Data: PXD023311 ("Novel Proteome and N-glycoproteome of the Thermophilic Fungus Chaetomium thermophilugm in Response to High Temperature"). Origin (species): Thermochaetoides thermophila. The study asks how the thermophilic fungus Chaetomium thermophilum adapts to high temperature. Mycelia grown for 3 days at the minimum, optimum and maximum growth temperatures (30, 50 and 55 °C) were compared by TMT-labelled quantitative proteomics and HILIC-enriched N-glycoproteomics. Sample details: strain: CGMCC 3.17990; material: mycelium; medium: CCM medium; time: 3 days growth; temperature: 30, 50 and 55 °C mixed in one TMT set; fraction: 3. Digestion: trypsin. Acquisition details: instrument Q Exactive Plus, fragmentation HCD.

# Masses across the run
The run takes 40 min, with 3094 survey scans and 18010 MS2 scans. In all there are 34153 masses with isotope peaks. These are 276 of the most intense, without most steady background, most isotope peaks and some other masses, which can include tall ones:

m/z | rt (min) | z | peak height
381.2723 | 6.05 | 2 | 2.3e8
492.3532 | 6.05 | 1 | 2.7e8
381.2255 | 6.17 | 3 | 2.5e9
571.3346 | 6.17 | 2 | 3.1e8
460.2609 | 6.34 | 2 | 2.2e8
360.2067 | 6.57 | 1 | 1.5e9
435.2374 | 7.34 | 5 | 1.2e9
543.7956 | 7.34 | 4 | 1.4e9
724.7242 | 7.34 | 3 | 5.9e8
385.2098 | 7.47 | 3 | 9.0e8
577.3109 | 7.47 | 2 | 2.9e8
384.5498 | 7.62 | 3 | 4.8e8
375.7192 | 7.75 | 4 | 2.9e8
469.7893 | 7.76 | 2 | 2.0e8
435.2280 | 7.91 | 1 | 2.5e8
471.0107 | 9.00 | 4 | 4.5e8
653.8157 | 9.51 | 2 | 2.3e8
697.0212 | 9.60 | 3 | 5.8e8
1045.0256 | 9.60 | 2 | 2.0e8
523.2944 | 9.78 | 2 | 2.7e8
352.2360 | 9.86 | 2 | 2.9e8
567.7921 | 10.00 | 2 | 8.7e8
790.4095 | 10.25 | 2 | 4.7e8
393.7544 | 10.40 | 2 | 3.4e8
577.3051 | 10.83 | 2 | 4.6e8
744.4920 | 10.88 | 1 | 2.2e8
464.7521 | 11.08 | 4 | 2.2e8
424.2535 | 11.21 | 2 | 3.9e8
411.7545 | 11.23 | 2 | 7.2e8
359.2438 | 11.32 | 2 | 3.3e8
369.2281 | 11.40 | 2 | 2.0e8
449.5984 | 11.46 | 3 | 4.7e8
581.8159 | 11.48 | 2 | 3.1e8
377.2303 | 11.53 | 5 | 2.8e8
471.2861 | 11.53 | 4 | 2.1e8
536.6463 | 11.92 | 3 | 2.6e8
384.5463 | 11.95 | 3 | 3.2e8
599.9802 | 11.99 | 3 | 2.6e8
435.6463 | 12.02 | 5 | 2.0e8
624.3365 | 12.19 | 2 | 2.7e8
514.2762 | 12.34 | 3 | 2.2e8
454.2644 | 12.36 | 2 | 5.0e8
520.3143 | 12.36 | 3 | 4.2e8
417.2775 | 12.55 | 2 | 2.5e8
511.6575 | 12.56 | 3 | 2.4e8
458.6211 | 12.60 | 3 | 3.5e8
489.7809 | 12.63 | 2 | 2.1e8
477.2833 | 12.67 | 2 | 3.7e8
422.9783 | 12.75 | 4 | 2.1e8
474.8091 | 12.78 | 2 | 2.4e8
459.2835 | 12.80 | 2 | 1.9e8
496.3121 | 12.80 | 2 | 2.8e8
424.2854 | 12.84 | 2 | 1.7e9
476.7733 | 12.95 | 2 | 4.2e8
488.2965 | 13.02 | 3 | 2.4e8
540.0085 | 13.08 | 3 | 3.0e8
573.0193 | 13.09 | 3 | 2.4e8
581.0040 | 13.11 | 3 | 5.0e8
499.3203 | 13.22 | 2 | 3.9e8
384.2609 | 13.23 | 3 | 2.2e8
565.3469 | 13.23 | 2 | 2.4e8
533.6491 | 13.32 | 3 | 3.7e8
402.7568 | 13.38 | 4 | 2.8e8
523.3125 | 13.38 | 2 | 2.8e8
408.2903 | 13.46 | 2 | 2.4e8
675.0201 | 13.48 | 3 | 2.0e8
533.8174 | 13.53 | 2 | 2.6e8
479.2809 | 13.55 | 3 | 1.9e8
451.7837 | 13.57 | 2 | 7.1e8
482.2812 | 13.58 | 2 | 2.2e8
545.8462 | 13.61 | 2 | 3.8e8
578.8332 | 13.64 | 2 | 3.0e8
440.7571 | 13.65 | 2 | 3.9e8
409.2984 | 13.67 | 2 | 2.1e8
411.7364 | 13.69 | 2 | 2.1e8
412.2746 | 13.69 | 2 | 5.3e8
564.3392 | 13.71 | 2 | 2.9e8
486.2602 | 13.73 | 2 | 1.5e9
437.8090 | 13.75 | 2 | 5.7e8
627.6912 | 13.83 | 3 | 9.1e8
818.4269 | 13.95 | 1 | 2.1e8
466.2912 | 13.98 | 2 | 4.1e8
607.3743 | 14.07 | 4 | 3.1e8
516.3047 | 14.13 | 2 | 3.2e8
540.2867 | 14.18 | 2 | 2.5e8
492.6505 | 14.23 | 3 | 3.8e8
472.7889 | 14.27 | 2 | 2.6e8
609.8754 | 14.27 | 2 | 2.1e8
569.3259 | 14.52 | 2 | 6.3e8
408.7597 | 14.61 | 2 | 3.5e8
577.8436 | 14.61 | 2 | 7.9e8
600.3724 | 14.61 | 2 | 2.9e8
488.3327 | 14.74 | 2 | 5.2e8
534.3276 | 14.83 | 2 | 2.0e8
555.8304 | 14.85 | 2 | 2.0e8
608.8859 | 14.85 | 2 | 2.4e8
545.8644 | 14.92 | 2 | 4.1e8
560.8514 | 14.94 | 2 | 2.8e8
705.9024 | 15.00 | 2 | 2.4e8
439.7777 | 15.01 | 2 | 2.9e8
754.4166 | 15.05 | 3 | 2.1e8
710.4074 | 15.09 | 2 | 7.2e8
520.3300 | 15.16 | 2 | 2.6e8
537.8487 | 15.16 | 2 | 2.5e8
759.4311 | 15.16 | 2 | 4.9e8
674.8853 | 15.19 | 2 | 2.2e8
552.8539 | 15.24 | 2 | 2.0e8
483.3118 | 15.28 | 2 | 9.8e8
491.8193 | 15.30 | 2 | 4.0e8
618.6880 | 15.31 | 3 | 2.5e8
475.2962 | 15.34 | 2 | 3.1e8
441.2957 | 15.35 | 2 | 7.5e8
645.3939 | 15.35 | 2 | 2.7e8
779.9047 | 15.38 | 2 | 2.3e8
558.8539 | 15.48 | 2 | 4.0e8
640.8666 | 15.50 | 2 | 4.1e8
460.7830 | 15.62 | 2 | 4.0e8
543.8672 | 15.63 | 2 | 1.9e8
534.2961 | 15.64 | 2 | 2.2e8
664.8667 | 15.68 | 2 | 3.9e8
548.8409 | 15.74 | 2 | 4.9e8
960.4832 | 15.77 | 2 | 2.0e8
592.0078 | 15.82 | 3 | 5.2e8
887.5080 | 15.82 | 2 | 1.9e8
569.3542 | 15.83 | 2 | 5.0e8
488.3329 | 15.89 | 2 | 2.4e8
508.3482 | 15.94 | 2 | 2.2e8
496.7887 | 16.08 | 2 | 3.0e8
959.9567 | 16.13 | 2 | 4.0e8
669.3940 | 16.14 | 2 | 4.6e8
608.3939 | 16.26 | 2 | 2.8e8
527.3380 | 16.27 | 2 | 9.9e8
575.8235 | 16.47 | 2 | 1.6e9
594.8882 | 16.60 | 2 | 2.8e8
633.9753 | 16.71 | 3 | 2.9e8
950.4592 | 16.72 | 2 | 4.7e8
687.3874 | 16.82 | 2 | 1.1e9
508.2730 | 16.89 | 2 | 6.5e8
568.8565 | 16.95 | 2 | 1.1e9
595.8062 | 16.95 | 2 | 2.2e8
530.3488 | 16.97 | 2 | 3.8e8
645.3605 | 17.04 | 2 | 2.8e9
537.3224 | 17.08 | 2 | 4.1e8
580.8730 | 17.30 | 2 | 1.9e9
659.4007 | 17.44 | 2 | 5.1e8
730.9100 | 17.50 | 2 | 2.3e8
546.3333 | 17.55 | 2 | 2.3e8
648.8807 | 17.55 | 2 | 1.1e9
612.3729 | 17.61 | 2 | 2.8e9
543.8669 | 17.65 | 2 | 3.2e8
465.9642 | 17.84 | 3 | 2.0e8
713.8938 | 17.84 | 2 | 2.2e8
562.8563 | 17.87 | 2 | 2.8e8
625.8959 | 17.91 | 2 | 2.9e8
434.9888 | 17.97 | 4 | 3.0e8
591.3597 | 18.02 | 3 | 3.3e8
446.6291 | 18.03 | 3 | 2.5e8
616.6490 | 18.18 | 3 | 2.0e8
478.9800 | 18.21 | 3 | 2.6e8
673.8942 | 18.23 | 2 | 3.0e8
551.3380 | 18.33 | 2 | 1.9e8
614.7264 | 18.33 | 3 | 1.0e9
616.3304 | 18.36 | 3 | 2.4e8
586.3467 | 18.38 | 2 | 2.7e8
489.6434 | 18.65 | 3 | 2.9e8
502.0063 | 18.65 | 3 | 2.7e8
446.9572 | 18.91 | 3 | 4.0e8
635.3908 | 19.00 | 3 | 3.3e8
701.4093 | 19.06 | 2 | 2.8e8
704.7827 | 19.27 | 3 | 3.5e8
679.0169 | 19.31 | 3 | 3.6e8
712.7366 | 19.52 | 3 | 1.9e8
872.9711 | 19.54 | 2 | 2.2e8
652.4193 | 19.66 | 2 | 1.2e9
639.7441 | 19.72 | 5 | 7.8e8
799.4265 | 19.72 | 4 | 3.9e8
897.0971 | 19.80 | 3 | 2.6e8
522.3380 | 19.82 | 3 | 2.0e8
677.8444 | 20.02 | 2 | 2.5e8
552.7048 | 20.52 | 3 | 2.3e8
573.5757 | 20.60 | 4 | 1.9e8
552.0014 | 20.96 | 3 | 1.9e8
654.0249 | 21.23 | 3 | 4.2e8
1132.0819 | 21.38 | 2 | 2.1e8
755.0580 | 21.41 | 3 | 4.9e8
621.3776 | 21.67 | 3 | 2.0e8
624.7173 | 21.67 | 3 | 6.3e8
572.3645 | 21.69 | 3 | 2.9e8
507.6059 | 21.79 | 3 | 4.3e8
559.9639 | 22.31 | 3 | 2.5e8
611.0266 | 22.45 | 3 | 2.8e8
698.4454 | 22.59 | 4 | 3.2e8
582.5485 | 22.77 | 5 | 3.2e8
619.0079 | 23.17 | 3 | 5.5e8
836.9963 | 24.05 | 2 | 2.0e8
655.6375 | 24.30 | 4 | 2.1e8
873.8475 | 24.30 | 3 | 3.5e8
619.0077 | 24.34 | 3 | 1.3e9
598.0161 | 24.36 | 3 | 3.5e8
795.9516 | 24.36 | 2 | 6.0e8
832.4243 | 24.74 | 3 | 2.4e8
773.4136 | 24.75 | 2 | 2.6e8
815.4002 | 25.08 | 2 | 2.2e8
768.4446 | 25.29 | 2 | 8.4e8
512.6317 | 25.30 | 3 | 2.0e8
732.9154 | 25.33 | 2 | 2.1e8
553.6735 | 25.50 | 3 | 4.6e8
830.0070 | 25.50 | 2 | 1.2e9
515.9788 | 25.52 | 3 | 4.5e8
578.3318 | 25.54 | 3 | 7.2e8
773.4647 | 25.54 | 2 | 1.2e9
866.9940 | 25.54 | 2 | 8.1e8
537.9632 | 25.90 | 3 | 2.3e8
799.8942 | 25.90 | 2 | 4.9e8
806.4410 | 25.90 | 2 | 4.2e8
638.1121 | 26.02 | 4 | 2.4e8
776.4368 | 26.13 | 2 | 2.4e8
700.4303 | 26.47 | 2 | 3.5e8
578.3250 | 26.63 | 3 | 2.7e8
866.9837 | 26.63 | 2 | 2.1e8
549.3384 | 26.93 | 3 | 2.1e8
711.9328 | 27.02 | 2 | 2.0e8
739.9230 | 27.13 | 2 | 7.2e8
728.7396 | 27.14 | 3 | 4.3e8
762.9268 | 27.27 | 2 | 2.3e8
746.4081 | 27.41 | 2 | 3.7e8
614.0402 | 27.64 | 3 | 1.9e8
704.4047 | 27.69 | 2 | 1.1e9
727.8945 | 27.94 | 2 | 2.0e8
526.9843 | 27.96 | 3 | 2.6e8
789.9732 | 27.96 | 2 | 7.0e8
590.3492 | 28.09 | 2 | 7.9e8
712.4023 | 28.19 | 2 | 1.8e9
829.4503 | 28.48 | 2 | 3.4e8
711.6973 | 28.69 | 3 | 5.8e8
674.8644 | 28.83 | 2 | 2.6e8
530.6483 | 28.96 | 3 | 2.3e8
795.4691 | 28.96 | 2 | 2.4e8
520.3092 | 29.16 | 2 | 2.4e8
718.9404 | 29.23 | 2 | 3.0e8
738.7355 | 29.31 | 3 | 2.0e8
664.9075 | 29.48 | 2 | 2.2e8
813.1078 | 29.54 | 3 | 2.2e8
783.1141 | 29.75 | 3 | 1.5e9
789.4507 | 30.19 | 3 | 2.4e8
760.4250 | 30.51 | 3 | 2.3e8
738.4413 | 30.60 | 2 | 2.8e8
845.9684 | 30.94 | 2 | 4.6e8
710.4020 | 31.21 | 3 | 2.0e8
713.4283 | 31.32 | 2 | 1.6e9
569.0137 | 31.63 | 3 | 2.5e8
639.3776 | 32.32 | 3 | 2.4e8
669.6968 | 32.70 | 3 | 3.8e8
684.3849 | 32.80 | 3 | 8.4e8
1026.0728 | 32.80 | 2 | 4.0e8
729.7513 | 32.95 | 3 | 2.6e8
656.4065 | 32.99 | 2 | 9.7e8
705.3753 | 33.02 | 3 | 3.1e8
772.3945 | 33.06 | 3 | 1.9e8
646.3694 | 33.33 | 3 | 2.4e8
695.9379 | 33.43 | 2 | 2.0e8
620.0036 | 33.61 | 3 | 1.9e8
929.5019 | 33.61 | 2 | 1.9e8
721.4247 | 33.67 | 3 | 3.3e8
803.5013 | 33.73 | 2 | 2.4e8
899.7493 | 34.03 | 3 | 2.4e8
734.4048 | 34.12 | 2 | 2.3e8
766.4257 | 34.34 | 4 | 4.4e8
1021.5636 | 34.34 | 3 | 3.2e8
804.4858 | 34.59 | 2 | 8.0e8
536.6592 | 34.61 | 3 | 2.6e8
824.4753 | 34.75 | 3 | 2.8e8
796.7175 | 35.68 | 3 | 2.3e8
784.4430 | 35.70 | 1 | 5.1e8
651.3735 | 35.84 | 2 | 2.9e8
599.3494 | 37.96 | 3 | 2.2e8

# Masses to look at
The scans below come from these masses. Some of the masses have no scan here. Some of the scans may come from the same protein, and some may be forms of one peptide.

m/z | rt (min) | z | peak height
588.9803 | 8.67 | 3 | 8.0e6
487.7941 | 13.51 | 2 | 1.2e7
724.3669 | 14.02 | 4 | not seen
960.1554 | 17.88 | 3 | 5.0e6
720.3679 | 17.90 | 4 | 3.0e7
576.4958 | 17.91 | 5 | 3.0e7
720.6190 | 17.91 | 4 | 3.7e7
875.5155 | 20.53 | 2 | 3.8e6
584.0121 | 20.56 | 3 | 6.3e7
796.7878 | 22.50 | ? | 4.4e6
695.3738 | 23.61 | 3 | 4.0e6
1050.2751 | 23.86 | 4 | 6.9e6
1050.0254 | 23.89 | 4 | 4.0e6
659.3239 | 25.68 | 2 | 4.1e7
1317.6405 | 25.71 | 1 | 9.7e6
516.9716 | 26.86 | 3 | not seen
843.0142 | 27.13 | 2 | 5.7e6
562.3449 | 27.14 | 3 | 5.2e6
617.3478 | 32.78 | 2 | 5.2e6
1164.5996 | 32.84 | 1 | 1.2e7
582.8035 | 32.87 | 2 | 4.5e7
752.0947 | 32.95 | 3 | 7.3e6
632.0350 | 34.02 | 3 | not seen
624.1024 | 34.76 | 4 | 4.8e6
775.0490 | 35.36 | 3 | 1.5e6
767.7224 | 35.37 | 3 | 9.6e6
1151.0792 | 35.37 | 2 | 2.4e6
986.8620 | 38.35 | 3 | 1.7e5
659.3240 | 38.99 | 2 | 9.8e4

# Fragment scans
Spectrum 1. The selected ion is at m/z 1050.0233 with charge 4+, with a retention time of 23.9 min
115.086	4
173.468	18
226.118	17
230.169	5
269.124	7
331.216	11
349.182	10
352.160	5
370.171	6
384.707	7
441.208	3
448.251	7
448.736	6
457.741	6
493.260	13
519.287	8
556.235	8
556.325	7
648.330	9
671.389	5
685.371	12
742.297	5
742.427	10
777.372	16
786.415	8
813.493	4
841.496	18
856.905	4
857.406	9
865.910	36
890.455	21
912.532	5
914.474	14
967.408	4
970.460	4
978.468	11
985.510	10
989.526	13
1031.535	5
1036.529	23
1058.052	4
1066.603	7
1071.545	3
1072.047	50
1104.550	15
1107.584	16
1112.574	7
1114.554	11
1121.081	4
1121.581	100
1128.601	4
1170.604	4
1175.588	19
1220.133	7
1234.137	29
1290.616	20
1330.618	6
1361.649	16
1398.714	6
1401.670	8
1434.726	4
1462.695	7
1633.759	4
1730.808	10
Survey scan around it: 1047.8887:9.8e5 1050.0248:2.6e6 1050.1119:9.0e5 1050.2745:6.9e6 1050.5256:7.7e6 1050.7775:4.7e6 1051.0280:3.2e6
Sequence: [+229.1629]-TPQETQAESEAPTK[+229.1629]DAVPQPGNTADADVLEEAVSSR
Match probability: 99%
Protein: Uncharacterized protein (CTHT_0025260, G0S5X4, Chaetomium thermophilum)
Annotation: 226.12 is int(PQ); 230.17 is cleaved tag; 269.12 is int(PGN); 331.22 is b1; 349.18 is y3; 370.17 is int(PGNT); 441.21 is int(PGNTA); 448.25 is y4; 519.29 is y5; 556.24 is int(PGNTAD); 556.33 is b3; 648.33 is y6; 671.39 is int(PTK[+229.1629]D); 685.37 is b4; 742.43 is int(PTK[+229.1629]DA); 777.37 is y7; 786.42 is b5; 841.50 is int(PTK[+229.1629]DAV); 856.91 is y17-H2O++; 865.91 is y17++; 890.46 is y8; 914.47 is b6; 978.47 is y19++; 985.51 is b7; 989.53 is y9; 1036.53 is b15++; 1072.05 is b16++; 1104.55 is y10; 1112.57 is b17-H2O++; 1114.55 is b8; 1121.58 is b17++; 1175.59 is y11; 1234.14 is b19++; 1290.62 is y12; 1330.62 is b10; 1361.65 is y13; 1398.71 is y25++; 1401.67 is b11; 1462.70 is y14; 1633.76 is y16; 1730.81 is y17

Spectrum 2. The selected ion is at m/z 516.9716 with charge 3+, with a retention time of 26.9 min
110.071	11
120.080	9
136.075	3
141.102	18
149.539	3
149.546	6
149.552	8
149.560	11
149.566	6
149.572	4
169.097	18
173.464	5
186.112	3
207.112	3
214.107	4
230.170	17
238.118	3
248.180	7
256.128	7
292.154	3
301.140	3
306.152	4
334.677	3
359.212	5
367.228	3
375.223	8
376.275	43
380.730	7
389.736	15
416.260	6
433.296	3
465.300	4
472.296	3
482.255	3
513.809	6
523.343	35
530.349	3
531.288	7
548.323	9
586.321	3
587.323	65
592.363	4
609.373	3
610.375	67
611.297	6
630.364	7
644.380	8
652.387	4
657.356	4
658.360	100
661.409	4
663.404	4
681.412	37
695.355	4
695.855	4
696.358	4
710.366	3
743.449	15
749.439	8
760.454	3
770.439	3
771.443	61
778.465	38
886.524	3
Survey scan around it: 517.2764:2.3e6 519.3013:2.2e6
Sequence: [+229.1629]-ELDALPASFK[+229.1629]
Match probability: 99%
Protein: amidase (CTHT_0059210, G0SD75, Chaetomium thermophilum)
Annotation: 120.08 is F immonium; 141.10 is int(PA-CO); 169.10 is int(PA); 230.17 is cleaved tag; 238.12 is int(PAS-H2O); 256.13 is int(PAS); 359.21 is b1; 376.28 is y1; 380.73 is y5-H2O++; 389.74 is y5++; 472.30 is b2; 523.34 is y2; 587.32 is b3; 592.36 is y3-H2O; 610.38 is y3; 630.36 is a4; 658.36 is b4; 663.40 is y4-H2O; 681.41 is y4; 743.45 is a5; 760.45 is y5-H2O; 771.44 is b5; 778.47 is y5

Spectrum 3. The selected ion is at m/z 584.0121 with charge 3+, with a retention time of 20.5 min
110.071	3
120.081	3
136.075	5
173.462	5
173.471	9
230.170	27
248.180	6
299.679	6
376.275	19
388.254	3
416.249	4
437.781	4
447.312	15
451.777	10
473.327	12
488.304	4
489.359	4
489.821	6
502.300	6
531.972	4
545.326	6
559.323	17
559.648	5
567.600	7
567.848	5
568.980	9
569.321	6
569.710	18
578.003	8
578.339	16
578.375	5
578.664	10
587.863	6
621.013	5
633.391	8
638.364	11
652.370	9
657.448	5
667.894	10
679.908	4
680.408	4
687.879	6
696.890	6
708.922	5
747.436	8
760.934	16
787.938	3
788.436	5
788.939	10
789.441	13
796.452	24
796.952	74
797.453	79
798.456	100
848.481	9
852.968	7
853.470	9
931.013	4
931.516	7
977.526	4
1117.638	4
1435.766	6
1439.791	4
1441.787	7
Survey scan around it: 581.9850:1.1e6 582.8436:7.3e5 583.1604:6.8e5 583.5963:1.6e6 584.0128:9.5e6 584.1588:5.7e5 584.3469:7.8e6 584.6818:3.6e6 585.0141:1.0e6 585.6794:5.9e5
Sequence: [+229.1629]-WK[+229.1629]ETNWAK[+229.1629]
Match probability: 99%
Protein: 60S ribosomal protein L14-like protein (CTHT_0014490, G0S1R0, Chaetomium thermophilum)
Annotation: 230.17 is cleaved tag; 376.28 is y1; 388.25 is a1; 416.25 is b1; 447.31 is y2; 451.78 is b3++; 502.30 is b4++; 559.32 is b5++; 578.00 is prec-H2O+++; 578.34 is prec-NH3+++; 633.39 is y3; 667.89 is y7++; 687.88 is b7++; 747.44 is y4; 848.48 is y5; 977.53 is y6; 1117.64 is b5

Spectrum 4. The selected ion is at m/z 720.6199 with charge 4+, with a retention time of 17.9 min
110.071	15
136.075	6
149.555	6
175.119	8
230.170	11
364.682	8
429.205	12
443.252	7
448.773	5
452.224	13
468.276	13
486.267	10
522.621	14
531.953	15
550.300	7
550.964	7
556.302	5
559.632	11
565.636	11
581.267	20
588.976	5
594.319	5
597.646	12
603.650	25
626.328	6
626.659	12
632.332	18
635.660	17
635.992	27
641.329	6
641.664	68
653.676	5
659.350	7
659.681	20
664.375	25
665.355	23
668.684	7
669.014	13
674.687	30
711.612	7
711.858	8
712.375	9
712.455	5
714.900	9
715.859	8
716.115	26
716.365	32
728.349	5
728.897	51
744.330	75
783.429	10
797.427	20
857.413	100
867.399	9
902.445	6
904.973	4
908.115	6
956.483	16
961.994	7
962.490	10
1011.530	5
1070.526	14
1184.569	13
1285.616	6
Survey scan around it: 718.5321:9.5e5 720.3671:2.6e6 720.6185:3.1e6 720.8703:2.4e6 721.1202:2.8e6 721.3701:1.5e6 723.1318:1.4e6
Sequence: [+229.1629]-THMEELK[+229.1629]EHTNNVLYENYR at M+1
Match probability: 99%
Protein: Septin-like protein (CTHT_0032480, G0S572, Chaetomium thermophilum)
Annotation: 110.07 is H immonium; 136.08 is Y immonium; 175.12 is y1; 230.17 is cleaved tag; 364.68 is b4++; 429.21 is b5++; 443.25 is b7+++; 452.22 is y3; 468.28 is b2; 486.27 is b8+++; 531.95 is b9+++; 565.64 is b10+++; 581.27 is y4; 603.65 is b11+++; 641.66 is b12+++; 664.38 is b7++; 674.69 is b13+++; 712.38 is b14+++; 715.86 is prec-H2O++++; 716.12 is prec-NH3++++; 716.37 is prec-NH3++++ isotope; 728.90 is b8++; 744.33 is y5; 797.43 is b9++; 904.97 is b11++; 956.48 is y7; 961.99 is b12++; 962.49 is b12++ isotope; 1011.53 is b13++; 1070.53 is y8; 1184.57 is y9; 1285.62 is y10

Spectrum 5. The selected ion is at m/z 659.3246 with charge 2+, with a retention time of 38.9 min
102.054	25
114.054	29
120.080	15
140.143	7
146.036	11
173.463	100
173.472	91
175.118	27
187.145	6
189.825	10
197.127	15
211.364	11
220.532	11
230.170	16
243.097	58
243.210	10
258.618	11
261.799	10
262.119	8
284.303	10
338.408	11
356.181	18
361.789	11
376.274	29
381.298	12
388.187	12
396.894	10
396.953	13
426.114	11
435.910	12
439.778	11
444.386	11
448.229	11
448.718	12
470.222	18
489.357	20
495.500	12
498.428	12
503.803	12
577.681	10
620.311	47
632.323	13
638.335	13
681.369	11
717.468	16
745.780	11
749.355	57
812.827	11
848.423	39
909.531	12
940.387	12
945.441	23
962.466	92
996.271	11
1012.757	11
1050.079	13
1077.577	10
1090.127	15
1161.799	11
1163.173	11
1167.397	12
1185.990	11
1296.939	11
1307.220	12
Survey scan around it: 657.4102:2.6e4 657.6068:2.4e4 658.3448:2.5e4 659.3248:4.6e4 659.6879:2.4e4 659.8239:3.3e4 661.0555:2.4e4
Sequence: [+42.0106]-AEINVEATSWR
Match probability: 99%
Protein: 60S ribosomal protein L14-like protein (CTHT_0014490, G0S1R0, Chaetomium thermophilum)
Annotation: 102.05 is E immonium; 114.05 is b1; 175.12 is y1; 243.10 is b2; 356.18 is b3; 448.23 is y3; 470.22 is b4; 620.31 is y5; 749.36 is y6; 848.42 is y7; 945.44 is y8-NH3; 962.47 is y8

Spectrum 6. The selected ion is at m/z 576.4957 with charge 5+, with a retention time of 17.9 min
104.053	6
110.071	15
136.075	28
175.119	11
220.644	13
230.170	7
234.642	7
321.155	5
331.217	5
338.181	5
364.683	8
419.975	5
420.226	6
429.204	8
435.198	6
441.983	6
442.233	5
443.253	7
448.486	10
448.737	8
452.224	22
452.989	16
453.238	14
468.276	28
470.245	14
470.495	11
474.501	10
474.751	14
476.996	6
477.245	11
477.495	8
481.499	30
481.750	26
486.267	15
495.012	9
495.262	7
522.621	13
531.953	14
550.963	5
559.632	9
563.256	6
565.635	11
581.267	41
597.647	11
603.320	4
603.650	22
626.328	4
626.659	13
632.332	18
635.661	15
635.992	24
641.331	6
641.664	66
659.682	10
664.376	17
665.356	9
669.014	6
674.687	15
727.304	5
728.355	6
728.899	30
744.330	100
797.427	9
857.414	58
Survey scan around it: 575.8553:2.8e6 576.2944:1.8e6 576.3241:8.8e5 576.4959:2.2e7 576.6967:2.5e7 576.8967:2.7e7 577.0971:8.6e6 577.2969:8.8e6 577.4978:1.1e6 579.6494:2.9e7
Sequence: [+229.1629]-THMEELK[+229.1629]EHTNNVLYENYR
Match probability: 99%
Protein: Septin-like protein (CTHT_0032480, G0S572, Chaetomium thermophilum)
Annotation: 104.05 is M immonium; 110.07 is H immonium; 136.08 is Y immonium; 175.12 is y1; 230.17 is cleaved tag; 234.64 is b2++; 321.16 is y2-NH3; 331.22 is b1; 338.18 is y2; 364.68 is b4++; 429.20 is b5++; 435.20 is y3-NH3; 443.25 is b7+++; 452.22 is y3; 468.28 is b2; 486.27 is b8+++; 531.95 is b9+++; 563.26 is y4-H2O; 565.64 is b10+++; 581.27 is y4; 603.65 is b11+++; 641.66 is b12+++; 664.38 is b7++; 674.69 is b13+++; 727.30 is y5-NH3; 728.36 is b4; 728.90 is b8++; 744.33 is y5; 797.43 is b9++

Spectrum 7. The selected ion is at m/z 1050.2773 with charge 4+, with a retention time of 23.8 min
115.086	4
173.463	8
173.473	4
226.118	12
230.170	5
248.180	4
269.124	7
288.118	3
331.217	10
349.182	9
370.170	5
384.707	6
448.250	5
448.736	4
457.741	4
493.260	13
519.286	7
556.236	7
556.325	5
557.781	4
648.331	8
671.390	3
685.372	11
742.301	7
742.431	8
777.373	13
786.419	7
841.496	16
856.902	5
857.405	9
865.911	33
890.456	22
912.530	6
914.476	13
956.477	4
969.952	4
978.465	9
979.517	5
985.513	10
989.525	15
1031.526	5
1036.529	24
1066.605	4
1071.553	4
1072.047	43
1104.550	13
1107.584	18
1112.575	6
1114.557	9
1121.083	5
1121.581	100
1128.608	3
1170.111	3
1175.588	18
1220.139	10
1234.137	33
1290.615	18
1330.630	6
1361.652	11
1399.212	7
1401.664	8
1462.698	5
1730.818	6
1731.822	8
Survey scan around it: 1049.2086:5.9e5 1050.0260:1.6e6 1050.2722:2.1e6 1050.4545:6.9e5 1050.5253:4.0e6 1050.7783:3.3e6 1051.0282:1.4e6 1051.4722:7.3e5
Sequence: [+229.1629]-TPQETQAESEAPTK[+229.1629]DAVPQPGNTADADVLEEAVSSR at M+1
Match probability: 99%
Protein: Uncharacterized protein (CTHT_0025260, G0S5X4, Chaetomium thermophilum)
Annotation: 226.12 is int(PQ); 230.17 is cleaved tag; 269.12 is int(PGN); 288.12 is int(AES); 331.22 is b1; 349.18 is y3; 370.17 is int(PGNT); 448.25 is y4; 519.29 is y5; 556.24 is int(PGNTAD); 556.33 is b3; 648.33 is y6; 671.39 is int(PTK[+229.1629]D); 685.37 is b4; 742.43 is int(PTK[+229.1629]DA); 777.37 is y7; 786.42 is b5; 841.50 is int(PTK[+229.1629]DAV); 856.90 is y17-H2O++; 857.41 is y17-NH3++; 865.91 is y17++; 890.46 is y8; 914.48 is b6; 969.95 is y19-NH3++; 978.47 is y19++; 985.51 is b7; 989.53 is y9; 1036.53 is b15++; 1072.05 is b16++; 1104.55 is y10; 1112.58 is b17-H2O++; 1114.56 is b8; 1121.58 is b17++; 1170.11 is b18++; 1175.59 is y11; 1234.14 is b19++; 1290.62 is y12; 1330.63 is b10; 1361.65 is y13; 1401.66 is b11; 1462.70 is y14; 1730.82 is y17; 1731.82 is y17 isotope

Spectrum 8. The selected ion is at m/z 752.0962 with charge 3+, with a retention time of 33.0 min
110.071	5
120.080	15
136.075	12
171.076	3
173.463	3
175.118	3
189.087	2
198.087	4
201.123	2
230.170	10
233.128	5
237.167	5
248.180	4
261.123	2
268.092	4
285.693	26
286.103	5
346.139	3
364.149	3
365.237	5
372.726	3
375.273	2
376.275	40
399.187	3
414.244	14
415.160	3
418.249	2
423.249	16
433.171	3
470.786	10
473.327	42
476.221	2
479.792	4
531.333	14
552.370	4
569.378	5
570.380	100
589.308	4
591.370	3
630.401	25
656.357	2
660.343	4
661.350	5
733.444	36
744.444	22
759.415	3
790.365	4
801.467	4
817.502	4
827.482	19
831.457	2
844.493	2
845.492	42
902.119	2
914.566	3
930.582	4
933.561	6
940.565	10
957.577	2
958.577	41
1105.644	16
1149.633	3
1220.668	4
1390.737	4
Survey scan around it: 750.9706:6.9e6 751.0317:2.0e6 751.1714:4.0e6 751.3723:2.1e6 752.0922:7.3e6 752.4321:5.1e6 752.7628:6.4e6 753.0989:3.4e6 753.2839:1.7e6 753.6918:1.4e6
Sequence: [+229.1629]-STLVNTLFN[+0.9840]TSLYPPK[+229.1629]
Match probability: 99%
Protein: Septin-like protein (CTHT_0032480, G0S572, Chaetomium thermophilum)
Annotation: 120.08 is F immonium; 136.08 is Y immonium; 171.08 is int(TS-H2O); 189.09 is int(TS); 201.12 is int(SL); 230.17 is cleaved tag; 233.13 is int(YP-CO); 237.17 is y2++; 261.12 is int(YP); 285.69 is y3++; 346.14 is int(FN[+0.9840]T-H2O); 364.15 is int(FN[+0.9840]T); 376.28 is y1; 418.25 is b2; 473.33 is y2; 531.33 is b3; 552.37 is y3-H2O; 570.38 is y3; 630.40 is b4; 733.44 is y4; 744.44 is b5; 817.50 is a6; 827.48 is b6-H2O; 845.49 is b6; 930.58 is a7; 933.56 is y6; 940.57 is b7-H2O; 958.58 is b7; 1105.64 is b8; 1149.63 is y8; 1220.67 is b9; 1390.74 is b11-H2O

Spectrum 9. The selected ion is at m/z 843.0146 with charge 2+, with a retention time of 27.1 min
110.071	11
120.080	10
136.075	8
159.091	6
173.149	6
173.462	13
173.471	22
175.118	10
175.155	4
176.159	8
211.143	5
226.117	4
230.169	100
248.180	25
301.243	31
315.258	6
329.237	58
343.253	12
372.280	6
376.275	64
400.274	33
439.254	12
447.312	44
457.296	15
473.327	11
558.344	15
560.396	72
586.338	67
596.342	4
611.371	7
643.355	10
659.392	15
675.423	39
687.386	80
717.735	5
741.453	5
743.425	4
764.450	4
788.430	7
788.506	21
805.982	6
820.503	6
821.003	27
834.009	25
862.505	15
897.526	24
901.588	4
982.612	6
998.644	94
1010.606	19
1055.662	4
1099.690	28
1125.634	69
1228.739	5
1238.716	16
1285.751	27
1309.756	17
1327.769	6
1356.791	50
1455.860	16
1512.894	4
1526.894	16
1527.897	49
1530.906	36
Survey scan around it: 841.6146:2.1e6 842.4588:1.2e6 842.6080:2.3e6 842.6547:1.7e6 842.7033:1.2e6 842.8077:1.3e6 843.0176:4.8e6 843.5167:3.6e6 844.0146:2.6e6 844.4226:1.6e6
Sequence: [+229.1629]-VAGETPLIDIAK[+229.1629]
Match probability: 99%
Protein: Dihydroneopterin aldolase-like protein (CTHT_0053730, G0SBI8, Chaetomium thermophilum)
Annotation: 211.14 is int(PL); 230.17 is cleaved tag; 301.24 is a1; 329.24 is b1; 372.28 is a2; 376.28 is y1; 400.27 is b2; 439.25 is int(PLID); 447.31 is y2; 457.30 is b3; 558.34 is a4; 560.40 is y3; 586.34 is b4; 659.39 is a5; 675.42 is y4; 687.39 is b5; 788.51 is y5; 834.01 is prec-H2O++; 897.53 is b7; 901.59 is y6; 982.61 is a8; 998.64 is y7; 1010.61 is b8; 1099.69 is y8; 1125.63 is b9; 1228.74 is y9; 1238.72 is b10; 1285.75 is y10; 1309.76 is b11; 1356.79 is y11

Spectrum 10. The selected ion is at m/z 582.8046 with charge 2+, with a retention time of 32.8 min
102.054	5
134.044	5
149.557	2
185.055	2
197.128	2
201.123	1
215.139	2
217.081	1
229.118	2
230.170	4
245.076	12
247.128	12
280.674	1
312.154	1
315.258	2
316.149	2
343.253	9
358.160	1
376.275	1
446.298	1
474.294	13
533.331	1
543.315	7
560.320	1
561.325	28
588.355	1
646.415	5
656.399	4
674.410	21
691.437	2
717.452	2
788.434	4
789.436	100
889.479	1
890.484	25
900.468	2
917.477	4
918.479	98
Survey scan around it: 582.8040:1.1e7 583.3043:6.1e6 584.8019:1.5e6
Sequence: [+229.1629]-LMSLDELD
Match probability: 99%
Protein: amidase (CTHT_0059210, G0SD75, Chaetomium thermophilum)
Annotation: 102.05 is E immonium; 134.04 is y1; 201.12 is int(SL); 217.08 is int(DE-CO); 229.12 is y2-H2O; 230.17 is cleaved tag; 245.08 is int(DE); 247.13 is y2; 315.26 is a1; 316.15 is int(SLD); 343.25 is b1; 358.16 is y3-H2O; 446.30 is a2; 474.29 is b2; 533.33 is a3; 543.32 is b3-H2O; 561.33 is b3; 646.42 is a4; 656.40 is b4-H2O; 674.41 is b4; 789.44 is b5; 890.48 is a6; 900.47 is b6-H2O; 918.48 is b6

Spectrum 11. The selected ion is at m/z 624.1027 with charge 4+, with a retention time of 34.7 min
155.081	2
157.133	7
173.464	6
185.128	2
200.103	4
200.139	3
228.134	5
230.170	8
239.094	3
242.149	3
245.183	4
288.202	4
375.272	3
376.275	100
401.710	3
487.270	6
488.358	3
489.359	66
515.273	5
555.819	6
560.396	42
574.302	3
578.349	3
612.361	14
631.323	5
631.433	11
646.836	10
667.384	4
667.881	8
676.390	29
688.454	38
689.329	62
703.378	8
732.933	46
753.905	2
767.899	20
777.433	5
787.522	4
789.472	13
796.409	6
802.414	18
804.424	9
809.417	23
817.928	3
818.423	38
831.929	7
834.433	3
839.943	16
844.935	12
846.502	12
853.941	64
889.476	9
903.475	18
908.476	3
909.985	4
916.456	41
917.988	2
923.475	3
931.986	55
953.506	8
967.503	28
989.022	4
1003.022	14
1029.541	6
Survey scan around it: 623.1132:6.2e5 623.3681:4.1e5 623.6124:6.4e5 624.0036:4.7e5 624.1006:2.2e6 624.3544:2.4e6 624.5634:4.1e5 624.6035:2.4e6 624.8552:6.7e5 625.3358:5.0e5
Sequence: unidentified

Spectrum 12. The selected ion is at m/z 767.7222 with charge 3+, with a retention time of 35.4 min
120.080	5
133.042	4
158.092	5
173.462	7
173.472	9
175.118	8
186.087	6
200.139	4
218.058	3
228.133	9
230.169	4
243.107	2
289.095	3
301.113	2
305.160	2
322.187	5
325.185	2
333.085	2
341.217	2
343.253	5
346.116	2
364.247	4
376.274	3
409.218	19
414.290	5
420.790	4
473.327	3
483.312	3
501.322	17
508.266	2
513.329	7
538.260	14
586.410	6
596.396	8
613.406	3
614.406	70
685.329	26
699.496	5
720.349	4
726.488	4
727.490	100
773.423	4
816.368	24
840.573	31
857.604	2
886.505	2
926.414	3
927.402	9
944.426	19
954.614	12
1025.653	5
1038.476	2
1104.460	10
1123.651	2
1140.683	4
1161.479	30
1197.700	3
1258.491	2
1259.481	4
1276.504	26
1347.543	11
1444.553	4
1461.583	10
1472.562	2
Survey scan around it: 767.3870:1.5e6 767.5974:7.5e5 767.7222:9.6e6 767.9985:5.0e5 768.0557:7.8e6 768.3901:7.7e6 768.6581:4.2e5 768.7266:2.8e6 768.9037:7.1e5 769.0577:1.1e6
Sequence: [+229.1629]-LASLLLNADGC[+57.0215]QMFESFR
Match probability: 99%
Protein: amidase (CTHT_0059210, G0SD75, Chaetomium thermophilum)
Annotation: 120.08 is F immonium; 133.04 is C(cam) immonium; 158.09 is y1-NH3; 175.12 is y1; 186.09 is int(NA); 200.14 is int(LN-CO); 218.06 is int(GC[+57.0215]); 228.13 is int(LN); 230.17 is cleaved tag; 289.10 is int(C[+57.0215]Q); 301.11 is int(NAD); 305.16 is y2-NH3; 322.19 is y2; 333.09 is int(DGC[+57.0215]); 341.22 is int(LLN); 343.25 is b1; 346.12 is int(GC[+57.0215]Q); 409.22 is y3; 414.29 is b2; 473.33 is a3; 483.31 is b3-H2O; 501.32 is b3; 538.26 is y4; 586.41 is a4; 596.40 is b4-H2O; 614.41 is b4; 685.33 is y5; 699.50 is a5; 727.49 is b5; 816.37 is y6; 840.57 is b6; 926.41 is y7-H2O; 927.40 is y7-NH3; 944.43 is y7; 954.61 is b7; 1025.65 is b8; 1104.46 is y8; 1123.65 is b9-NH3; 1140.68 is b9; 1161.48 is y9; 1197.70 is b10; 1258.49 is y10-H2O; 1259.48 is y10-NH3; 1276.50 is y10; 1347.54 is y11; 1444.55 is y12-NH3; 1461.58 is y12

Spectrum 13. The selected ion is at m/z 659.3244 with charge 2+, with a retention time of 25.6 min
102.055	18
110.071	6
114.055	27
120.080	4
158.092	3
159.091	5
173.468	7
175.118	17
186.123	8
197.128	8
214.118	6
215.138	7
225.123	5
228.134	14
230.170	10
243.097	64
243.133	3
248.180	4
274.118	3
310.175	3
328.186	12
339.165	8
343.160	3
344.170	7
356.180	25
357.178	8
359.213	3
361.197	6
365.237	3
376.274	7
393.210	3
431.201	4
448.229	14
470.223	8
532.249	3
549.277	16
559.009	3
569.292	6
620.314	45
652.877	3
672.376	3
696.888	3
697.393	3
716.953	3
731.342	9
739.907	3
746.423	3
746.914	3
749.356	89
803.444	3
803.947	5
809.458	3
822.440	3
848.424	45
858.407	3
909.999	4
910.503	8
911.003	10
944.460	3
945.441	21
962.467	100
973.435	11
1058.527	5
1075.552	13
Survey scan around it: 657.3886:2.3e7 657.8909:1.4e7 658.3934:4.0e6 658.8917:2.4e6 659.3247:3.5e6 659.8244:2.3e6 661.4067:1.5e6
Same precursor as scan 5, but 13 min earlier. Shared peaks include that scan's b3, b4, y1, y3, y5, y6, y7 and y8.
Sequence: [+42.0106]-AEINVEATSWR
Match probability: 99%
Protein: 60S ribosomal protein L14-like protein (CTHT_0014490, G0S1R0, Chaetomium thermophilum)
Annotation: 102.06 is E immonium; 114.06 is b1; 158.09 is y1-NH3; 159.09 is W immonium; 175.12 is y1; 186.12 is int(NV-CO); 214.12 is int(NV); 215.14 is int(EI-CO); 225.12 is int(EI-H2O); 228.13 is int(IN); 243.10 is b2; 243.13 is int(EI); 274.12 is int(SW); 328.19 is a3; 339.17 is int(EIN-H2O); 343.16 is int(NVE); 344.17 is y2-NH3; 356.18 is b3; 357.18 is int(EIN); 361.20 is y2; 431.20 is y3-NH3; 448.23 is y3; 470.22 is b4; 532.25 is y4-NH3; 549.28 is y4; 569.29 is b5; 620.31 is y5; 731.34 is y6-H2O; 749.36 is y6; 848.42 is y7; 944.46 is y8-H2O; 945.44 is y8-NH3; 962.47 is y8; 1058.53 is y9-NH3; 1075.55 is y9

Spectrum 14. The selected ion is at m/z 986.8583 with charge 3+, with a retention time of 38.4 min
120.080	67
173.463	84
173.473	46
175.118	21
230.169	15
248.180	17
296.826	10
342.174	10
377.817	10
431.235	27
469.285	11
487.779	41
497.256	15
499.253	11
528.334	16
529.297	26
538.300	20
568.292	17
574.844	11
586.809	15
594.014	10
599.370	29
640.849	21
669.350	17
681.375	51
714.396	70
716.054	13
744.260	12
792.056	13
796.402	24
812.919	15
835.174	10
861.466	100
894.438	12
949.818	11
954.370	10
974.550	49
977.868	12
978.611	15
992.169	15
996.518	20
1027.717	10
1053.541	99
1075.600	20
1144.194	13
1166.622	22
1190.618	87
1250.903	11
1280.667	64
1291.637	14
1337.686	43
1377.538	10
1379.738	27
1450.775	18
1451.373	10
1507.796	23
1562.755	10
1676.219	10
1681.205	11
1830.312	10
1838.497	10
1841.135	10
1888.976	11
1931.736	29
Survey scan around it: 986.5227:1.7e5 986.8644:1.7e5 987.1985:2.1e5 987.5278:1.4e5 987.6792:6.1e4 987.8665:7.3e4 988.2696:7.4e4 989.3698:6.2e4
Sequence: [+229.1629]-NLAADFLTDFIQVNIGSLDLAANHR at M+1
Match probability: 99%
Protein: ATP-dependent RNA helicase DBP2 (DBP2, G0SFM2, Chaetomium thermophilum)
Annotation: 120.08 is F immonium; 175.12 is y1; 230.17 is cleaved tag; 342.17 is int(QVN); 497.26 is y4; 528.33 is b3; 568.29 is y5; 599.37 is b4; 681.38 is y6; 714.40 is b5; 796.40 is y7; 861.47 is b6; 974.55 is b7; 996.52 is y9; 1053.54 is y10; 1075.60 is b8; 1166.62 is y11; 1190.62 is b9; 1280.67 is y12; 1337.69 is b10; 1379.74 is y13; 1450.78 is b11; 1507.80 is y14

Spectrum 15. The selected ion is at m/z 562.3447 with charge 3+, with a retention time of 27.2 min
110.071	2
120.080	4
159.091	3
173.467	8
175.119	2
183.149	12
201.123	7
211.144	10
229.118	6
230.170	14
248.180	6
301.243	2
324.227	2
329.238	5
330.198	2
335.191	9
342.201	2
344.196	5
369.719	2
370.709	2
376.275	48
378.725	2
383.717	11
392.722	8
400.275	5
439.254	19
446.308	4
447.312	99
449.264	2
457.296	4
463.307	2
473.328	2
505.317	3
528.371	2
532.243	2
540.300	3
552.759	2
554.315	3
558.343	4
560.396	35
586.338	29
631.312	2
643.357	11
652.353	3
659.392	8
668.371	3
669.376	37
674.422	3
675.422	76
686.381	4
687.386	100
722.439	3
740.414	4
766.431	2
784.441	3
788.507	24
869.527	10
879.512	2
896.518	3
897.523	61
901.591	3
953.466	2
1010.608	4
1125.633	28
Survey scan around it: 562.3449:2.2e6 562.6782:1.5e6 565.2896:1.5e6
Same neutral mass as scan 9, in a different charge state and at about the same time. Shared peaks include scan 9's b8, b9, y1, y2, y3, y4, y5 and y6.
Sequence: [+229.1629]-VAGETPLIDIAK[+229.1629]
Match probability: 99%
Protein: Dihydroneopterin aldolase-like protein (CTHT_0053730, G0SBI8, Chaetomium thermophilum)
Annotation: 183.15 is int(PL-CO); 201.12 is int(ID-CO); 211.14 is int(PL); 229.12 is int(ID); 230.17 is cleaved tag; 301.24 is a1; 324.23 is int(PLI); 329.24 is b1; 342.20 is int(LID); 376.28 is y1; 400.28 is b2; 439.25 is int(PLID); 447.31 is y2; 457.30 is b3; 558.34 is a4; 560.40 is y3; 586.34 is b4; 659.39 is a5; 669.38 is b5-H2O; 675.42 is y4; 687.39 is b5; 766.43 is b6-H2O; 784.44 is b6; 788.51 is y5; 869.53 is a7; 879.51 is b7-H2O; 897.52 is b7; 901.59 is y6; 1010.61 is b8; 1125.63 is b9

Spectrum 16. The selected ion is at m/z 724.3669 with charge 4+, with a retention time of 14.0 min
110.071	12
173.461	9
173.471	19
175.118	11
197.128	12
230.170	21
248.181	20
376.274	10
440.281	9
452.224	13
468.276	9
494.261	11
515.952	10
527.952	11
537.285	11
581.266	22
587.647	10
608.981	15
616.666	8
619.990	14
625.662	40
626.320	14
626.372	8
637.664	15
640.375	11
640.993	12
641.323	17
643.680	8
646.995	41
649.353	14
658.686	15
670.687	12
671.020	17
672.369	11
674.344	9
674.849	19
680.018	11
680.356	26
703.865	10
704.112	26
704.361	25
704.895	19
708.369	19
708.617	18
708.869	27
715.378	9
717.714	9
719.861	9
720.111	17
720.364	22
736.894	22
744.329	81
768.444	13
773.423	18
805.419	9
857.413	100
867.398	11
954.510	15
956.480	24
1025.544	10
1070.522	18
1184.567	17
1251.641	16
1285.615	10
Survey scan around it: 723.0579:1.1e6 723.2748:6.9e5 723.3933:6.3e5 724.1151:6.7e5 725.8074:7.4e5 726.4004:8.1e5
Relative to scan 6, this peptide measures about 16.00 Da heavier. Shared peaks include that scan's b2, y1, y3, y4 and y5. Shifted by that mass, divided by the ion's charge: that scan's b7++ to 672.37, b8++ to 736.89, b9++ to 805.42, b9+++ to 537.29, b11+++ to 608.98.
Sequence: [+229.1629]-THM[+15.9949]EELK[+229.1629]EHTNNVLYENYR
Match probability: 99%
Protein: Septin-like protein (CTHT_0032480, G0S572, Chaetomium thermophilum)
Annotation: 110.07 is H immonium; 175.12 is y1; 230.17 is cleaved tag; 440.28 is a2; 452.22 is y3; 468.28 is b2; 537.29 is b9+++; 581.27 is y4; 608.98 is b11+++; 647.00 is b12+++; 672.37 is b7++; 680.02 is b13+++; 680.36 is b4-CH4SO; 708.37 is prec-CH4SO++++; 708.62 is prec-CH4SO++++ isotope; 708.87 is prec-CH4SO++++ 2nd isotope; 717.71 is b14+++; 719.86 is prec-H2O++++; 720.11 is prec-NH3++++; 720.36 is prec-NH3++++ isotope; 736.89 is b8++; 744.33 is y5; 805.42 is b9++; 857.41 is y6; 956.48 is y7; 1070.52 is y8; 1184.57 is y9; 1285.62 is y10

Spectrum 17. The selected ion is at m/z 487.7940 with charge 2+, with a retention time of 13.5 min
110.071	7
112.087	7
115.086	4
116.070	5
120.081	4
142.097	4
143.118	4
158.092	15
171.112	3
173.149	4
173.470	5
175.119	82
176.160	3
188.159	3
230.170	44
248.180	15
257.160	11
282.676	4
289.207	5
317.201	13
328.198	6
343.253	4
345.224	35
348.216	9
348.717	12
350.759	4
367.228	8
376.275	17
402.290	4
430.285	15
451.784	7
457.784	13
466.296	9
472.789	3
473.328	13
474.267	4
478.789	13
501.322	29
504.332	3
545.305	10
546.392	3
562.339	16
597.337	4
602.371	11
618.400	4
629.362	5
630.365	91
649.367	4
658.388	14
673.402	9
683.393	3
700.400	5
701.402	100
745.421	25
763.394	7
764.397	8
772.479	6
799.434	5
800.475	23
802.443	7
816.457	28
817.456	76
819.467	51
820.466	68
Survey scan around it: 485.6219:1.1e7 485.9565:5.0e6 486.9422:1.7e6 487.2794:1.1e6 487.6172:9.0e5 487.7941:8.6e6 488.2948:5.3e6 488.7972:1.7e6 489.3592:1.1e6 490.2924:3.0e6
Sequence: [+229.1629]-SLAEAVR
Match probability: 99%
Protein: Transcription initiation factor TFIID subunit 4 (CTHT_0006710, G0RYH5, Chaetomium thermophilum)
Annotation: 112.09 is R-NH3 immonium; 143.12 is int(AV-CO); 158.09 is y1-NH3; 171.11 is int(AV); 175.12 is y1; 230.17 is cleaved tag; 257.16 is y2-NH3; 289.21 is a1; 317.20 is b1; 328.20 is y3-NH3; 345.22 is y3; 402.29 is a2; 430.29 is b2; 473.33 is a3; 474.27 is y4; 478.79 is prec-H2O++; 501.32 is b3; 545.31 is y5; 602.37 is a4; 630.37 is b4; 658.39 is y6; 683.39 is b5-H2O; 701.40 is b5; 772.48 is a6; 800.48 is b6

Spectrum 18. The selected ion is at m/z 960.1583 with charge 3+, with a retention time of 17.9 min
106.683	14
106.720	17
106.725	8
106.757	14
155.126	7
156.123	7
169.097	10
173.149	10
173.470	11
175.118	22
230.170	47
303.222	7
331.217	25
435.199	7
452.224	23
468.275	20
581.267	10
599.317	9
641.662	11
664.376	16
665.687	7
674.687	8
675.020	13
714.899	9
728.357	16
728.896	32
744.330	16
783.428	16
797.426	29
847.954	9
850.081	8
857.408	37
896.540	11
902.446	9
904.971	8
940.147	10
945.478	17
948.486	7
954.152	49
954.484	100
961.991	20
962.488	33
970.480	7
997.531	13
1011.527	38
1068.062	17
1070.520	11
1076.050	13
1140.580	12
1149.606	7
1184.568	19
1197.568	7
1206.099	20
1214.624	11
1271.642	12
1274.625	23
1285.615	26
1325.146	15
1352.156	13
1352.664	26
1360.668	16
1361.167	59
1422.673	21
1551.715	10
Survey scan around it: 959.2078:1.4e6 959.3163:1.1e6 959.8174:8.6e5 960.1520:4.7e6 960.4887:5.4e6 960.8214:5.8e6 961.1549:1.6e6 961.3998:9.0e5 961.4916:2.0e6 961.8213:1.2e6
The same neutral mass as scan 6, in a different charge state and at about the same time. Shared peaks include scan 6's b4, b7++, b8++, b9++, y1, y3, y4 and y5.
Sequence: [+229.1629]-THMEELK[+229.1629]EHTNNVLYENYR
Match probability: 99%
Protein: Septin-like protein (CTHT_0032480, G0S572, Chaetomium thermophilum)
Annotation: 175.12 is y1; 230.17 is cleaved tag; 303.22 is a1; 331.22 is b1; 435.20 is y3-NH3; 452.22 is y3; 468.28 is b2; 581.27 is y4; 599.32 is b3; 664.38 is b7++; 728.36 is b4; 728.90 is b8++; 744.33 is y5; 797.43 is b9++; 847.95 is b10++; 850.08 is y18+++; 857.41 is b5; 904.97 is b11++; 954.15 is prec-H2O+++; 954.48 is prec-NH3+++; 961.99 is b12++; 962.49 is b12++ isotope; 970.48 is b6; 1011.53 is b13++; 1068.06 is b14++; 1070.52 is y8; 1076.05 is y15++; 1140.58 is y16++; 1149.61 is b15++; 1184.57 is y9; 1206.10 is y17++; 1274.63 is y18++; 1285.62 is y10; 1352.66 is b18++; 1422.67 is y11; 1551.72 is y12

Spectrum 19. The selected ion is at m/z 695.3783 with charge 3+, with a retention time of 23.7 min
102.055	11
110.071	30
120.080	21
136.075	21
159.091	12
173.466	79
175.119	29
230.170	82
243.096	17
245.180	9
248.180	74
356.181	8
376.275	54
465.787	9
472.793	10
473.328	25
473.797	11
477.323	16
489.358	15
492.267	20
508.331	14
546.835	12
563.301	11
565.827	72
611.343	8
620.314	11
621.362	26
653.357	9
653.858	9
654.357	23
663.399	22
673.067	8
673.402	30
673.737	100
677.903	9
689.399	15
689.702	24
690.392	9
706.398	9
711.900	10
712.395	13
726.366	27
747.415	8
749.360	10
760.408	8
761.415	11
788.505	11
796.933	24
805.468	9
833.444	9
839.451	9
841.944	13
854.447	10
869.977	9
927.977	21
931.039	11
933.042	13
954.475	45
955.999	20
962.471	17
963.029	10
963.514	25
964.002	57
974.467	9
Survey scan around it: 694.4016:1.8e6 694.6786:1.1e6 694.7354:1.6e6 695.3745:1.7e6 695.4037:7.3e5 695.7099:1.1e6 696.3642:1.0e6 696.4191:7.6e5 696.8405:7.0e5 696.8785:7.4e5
Sequence: [+229.1629]-FDAYLDAE[+57.0215]NK[+229.1629]INR
Match probability: 55%
Protein: Septin-like protein (CTHT_0032480, G0S572, Chaetomium thermophilum), if the peptide is right
Annotation: 120.08 is F immonium; 136.08 is Y immonium; 175.12 is y1; 230.17 is cleaved tag; 492.27 is b2; 563.30 is b3; 565.83 is y7++; 689.70 is prec-NH3+++; 726.37 is b4; 761.42 is y10++; 796.93 is y11++; 839.45 is b5; 841.94 is b10++; 854.45 is y12++; 954.48 is b6

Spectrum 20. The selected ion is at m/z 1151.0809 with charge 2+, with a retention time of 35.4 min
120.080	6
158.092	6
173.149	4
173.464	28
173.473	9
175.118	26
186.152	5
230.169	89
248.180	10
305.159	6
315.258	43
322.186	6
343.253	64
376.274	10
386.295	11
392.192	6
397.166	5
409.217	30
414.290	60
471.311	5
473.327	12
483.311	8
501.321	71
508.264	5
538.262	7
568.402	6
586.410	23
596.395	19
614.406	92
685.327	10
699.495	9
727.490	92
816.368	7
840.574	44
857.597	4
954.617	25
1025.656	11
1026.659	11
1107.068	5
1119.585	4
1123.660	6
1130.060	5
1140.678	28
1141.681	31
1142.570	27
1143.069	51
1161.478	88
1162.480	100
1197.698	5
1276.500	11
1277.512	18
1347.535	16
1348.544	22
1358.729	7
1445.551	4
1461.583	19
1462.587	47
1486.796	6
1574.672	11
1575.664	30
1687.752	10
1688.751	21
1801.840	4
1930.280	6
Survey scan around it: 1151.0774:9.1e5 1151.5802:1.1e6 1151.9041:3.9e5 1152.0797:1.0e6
The same neutral mass as scan 12, in a different charge state and at about the same time. Recurring here: that scan's y3, y4, y5, y6, y9, y10, y11 and y12.
Sequence: [+229.1629]-LASLLLNADGC[+57.0215]QMFESFR
Match probability: 99%
Protein: amidase (CTHT_0059210, G0SD75, Chaetomium thermophilum)
Annotation: 120.08 is F immonium; 158.09 is y1-NH3; 175.12 is y1; 230.17 is cleaved tag; 305.16 is y2-NH3; 315.26 is a1; 322.19 is y2; 343.25 is b1; 386.30 is a2; 392.19 is y3-NH3; 409.22 is y3; 414.29 is b2; 473.33 is a3; 483.31 is b3-H2O; 501.32 is b3; 538.26 is y4; 586.41 is a4; 596.40 is b4-H2O; 614.41 is b4; 685.33 is y5; 699.50 is a5; 727.49 is b5; 816.37 is y6; 840.57 is b6; 954.62 is b7; 1025.66 is b8; 1026.66 is b8 isotope; 1123.66 is b9-NH3; 1140.68 is b9; 1141.68 is b9 isotope; 1142.57 is prec-NH3++; 1143.07 is prec-NH3++ isotope; 1161.48 is y9; 1162.48 is y9 isotope; 1197.70 is b10; 1276.50 is y10; 1347.54 is y11; 1348.54 is y11 isotope; 1461.58 is y12; 1574.67 is y13; 1687.75 is y14

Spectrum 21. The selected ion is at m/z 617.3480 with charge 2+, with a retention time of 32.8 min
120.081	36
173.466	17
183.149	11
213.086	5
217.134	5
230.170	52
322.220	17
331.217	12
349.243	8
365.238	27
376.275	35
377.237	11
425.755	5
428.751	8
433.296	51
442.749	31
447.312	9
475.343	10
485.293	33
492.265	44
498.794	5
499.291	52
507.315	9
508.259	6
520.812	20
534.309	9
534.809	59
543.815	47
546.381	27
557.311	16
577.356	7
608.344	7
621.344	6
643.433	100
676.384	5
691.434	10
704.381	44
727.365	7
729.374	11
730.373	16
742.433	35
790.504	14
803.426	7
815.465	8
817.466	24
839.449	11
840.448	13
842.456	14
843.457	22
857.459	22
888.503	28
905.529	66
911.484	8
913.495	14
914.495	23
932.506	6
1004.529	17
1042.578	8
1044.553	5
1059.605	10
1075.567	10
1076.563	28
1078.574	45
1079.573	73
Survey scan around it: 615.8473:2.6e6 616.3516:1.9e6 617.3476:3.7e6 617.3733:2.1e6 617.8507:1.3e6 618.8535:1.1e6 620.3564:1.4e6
Sequence: none found

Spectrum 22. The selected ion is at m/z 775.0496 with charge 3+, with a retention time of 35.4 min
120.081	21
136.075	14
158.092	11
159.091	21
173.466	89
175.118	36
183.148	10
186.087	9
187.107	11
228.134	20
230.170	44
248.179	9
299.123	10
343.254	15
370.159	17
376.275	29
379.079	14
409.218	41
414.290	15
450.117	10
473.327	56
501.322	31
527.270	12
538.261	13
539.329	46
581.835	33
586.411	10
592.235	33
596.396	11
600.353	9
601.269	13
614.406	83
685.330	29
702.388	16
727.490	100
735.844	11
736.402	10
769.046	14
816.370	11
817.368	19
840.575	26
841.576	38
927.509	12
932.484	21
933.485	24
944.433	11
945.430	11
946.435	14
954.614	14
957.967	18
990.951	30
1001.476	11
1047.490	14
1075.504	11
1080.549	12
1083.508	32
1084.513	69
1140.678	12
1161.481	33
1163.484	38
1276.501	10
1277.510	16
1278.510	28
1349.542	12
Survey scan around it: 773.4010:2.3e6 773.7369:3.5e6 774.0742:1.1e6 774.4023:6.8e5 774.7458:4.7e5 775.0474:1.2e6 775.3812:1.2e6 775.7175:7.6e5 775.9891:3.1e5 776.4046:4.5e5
Compared with scan 20, the neutral mass is about 21.98 Da heavier. The peaks in common include scan 20's b6, b7, y1, y3, y4, y5, y6 and y9.
Sequence: [+229.1629]-LASLLLNADGC[+57.0215]QMFESFR + a sodium ion in place of a proton (+21.982 Da) (site open)
Match probability: 90%
Protein: amidase (CTHT_0059210, G0SD75, Chaetomium thermophilum)
Annotation: 120.08 is F immonium; 158.09 is y1-NH3; 175.12 is y1; 186.09 is int(NA); 228.13 is int(LN); 230.17 is cleaved tag; 343.25 is b1; 409.22 is y3; 414.29 is b2; 473.33 is a3; 501.32 is b3; 538.26 is y4; 586.41 is a4; 596.40 is b4-H2O; 614.41 is b4; 685.33 is y5; 727.49 is b5; 769.05 is prec-H2O+++; 816.37 is y6; 840.58 is b6; 944.43 is y7; 945.43 is y7 isotope; 954.61 is b7; 990.95 is y17++; 1161.48 is y9

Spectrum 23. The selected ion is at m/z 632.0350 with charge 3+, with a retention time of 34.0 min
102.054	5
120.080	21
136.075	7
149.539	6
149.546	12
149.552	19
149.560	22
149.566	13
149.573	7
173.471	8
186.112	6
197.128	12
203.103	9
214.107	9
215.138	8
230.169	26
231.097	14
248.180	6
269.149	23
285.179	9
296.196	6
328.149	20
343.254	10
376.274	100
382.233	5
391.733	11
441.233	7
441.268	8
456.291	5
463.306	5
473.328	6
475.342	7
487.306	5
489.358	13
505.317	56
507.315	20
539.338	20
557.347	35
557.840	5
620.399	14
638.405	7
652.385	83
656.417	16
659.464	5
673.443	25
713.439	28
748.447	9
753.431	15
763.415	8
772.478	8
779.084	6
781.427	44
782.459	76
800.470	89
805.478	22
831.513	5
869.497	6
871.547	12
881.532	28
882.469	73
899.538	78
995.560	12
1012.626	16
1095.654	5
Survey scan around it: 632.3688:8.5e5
Sequence: [+229.1629]-IVDVGSVITEFEK[+229.1629]
Match probability: 99%
Protein: Glycosyl transferase CAP10 domain-containing protein (CTHT_0049090, G0SB68, Chaetomium thermophilum)
Annotation: 102.05 is E immonium; 120.08 is F immonium; 197.13 is int(IT-H2O); 203.10 is int(TE-CO); 215.14 is int(IT); 230.17 is cleaved tag; 231.10 is int(TE); 343.25 is b1; 376.27 is y1; 487.31 is y2-H2O; 505.32 is y2; 539.34 is b3-H2O; 557.35 is b3; 638.41 is b4-H2O; 652.39 is y3; 656.42 is b4; 713.44 is b5; 763.42 is y4-H2O; 772.48 is a6; 781.43 is y4; 782.46 is b6-H2O; 800.47 is b6; 871.55 is a7; 881.53 is b7-H2O; 882.47 is y5; 899.54 is b7; 995.56 is y6; 1012.63 is b8; 1095.65 is b9-H2O

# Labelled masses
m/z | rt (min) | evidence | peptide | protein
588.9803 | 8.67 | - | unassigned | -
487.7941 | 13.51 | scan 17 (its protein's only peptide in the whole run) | [+229.1629]-SLAEAVR | Transcription initiation factor TFIID subunit 4 (G0RYH5) (rests on one peptide)
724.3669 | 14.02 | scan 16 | [+229.1629]-THM[+15.9949]EELK[+229.1629]EHTNNVLYENYR | Septin-like protein (G0S572)
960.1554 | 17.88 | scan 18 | [+229.1629]-THMEELK[+229.1629]EHTNNVLYENYR | Septin-like protein (G0S572)
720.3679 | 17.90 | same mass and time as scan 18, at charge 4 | [+229.1629]-THMEELK[+229.1629]EHTNNVLYENYR | Septin-like protein (G0S572)
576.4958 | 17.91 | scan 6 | [+229.1629]-THMEELK[+229.1629]EHTNNVLYENYR | Septin-like protein (G0S572)
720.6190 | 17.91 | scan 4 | [+229.1629]-THMEELK[+229.1629]EHTNNVLYENYR at M+1 | Septin-like protein (G0S572)
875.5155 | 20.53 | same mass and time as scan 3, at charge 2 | [+229.1629]-WK[+229.1629]ETNWAK[+229.1629] | 60S ribosomal protein L14-like protein (G0S1R0)
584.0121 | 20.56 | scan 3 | [+229.1629]-WK[+229.1629]ETNWAK[+229.1629] | 60S ribosomal protein L14-like protein (G0S1R0)
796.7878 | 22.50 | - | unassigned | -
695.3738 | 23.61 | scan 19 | [+229.1629]-FDAYLDAE[+57.0215]NK[+229.1629]INR (uncertain) | Septin-like protein (G0S572), if the peptide is right
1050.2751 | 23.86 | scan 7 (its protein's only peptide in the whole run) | [+229.1629]-TPQETQAESEAPTK[+229.1629]DAVPQPGNTADADVLEEAVSSR at M+1 | Uncharacterized protein (G0S5X4) (rests on one peptide)
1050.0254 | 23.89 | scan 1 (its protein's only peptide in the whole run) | [+229.1629]-TPQETQAESEAPTK[+229.1629]DAVPQPGNTADADVLEEAVSSR | Uncharacterized protein (G0S5X4) (rests on one peptide)
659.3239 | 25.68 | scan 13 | [+42.0106]-AEINVEATSWR | 60S ribosomal protein L14-like protein (G0S1R0)
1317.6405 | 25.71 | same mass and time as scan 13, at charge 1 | [+42.0106]-AEINVEATSWR | 60S ribosomal protein L14-like protein (G0S1R0)
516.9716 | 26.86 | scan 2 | [+229.1629]-ELDALPASFK[+229.1629] | amidase (G0SD75)
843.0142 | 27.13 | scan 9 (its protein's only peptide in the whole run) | [+229.1629]-VAGETPLIDIAK[+229.1629] | Dihydroneopterin aldolase-like protein (G0SBI8) (rests on one peptide)
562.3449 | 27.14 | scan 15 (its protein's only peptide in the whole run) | [+229.1629]-VAGETPLIDIAK[+229.1629] | Dihydroneopterin aldolase-like protein (G0SBI8) (rests on one peptide)
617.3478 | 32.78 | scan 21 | unassigned | -
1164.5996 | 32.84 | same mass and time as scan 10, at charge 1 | [+229.1629]-LMSLDELD | amidase (G0SD75)
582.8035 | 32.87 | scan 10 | [+229.1629]-LMSLDELD | amidase (G0SD75)
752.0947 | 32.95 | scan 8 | [+229.1629]-STLVNTLFN[+0.9840]TSLYPPK[+229.1629] | Septin-like protein (G0S572)
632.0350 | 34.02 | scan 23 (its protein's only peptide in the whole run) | [+229.1629]-IVDVGSVITEFEK[+229.1629] | Glycosyl transferase CAP10 domain-containing protein (G0SB68) (rests on one peptide)
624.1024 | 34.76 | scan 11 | unassigned | -
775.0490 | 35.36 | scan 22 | [+229.1629]-LASLLLNADGC[+57.0215]QMFESFR plus a sodium ion in place of a proton (+21.982 Da), site not determined | amidase (G0SD75)
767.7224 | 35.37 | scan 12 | [+229.1629]-LASLLLNADGC[+57.0215]QMFESFR | amidase (G0SD75)
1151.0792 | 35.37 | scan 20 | [+229.1629]-LASLLLNADGC[+57.0215]QMFESFR | amidase (G0SD75)
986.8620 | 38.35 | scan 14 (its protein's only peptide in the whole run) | [+229.1629]-NLAADFLTDFIQVNIGSLDLAANHR at M+1 | DBP2 (rests on one peptide)
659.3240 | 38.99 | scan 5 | [+42.0106]-AEINVEATSWR | 60S ribosomal protein L14-like protein (G0S1R0)

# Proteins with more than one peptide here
- Scans 2, 10, 12, 20 and 22: 3 peptides of amidase (CTHT_0059210, G0SD75, Chaetomium thermophilum). These scans cover residues 356-373, 488-497 and 554-561 of its 561 residues.
- Scans 3, 5 and 13: 2 peptides of 60S ribosomal protein L14-like protein (CTHT_0014490, G0S1R0, Chaetomium thermophilum). These scans cover residues 2-12 and 94-101 of its 142 residues.
- Scans 4, 6, 8, 16 and 18: 2 peptides of Septin-like protein (CTHT_0032480, G0S572, Chaetomium thermophilum). These scans cover residues 221-236 and 454-472 of its 580 residues. Scan 19 may belong here too.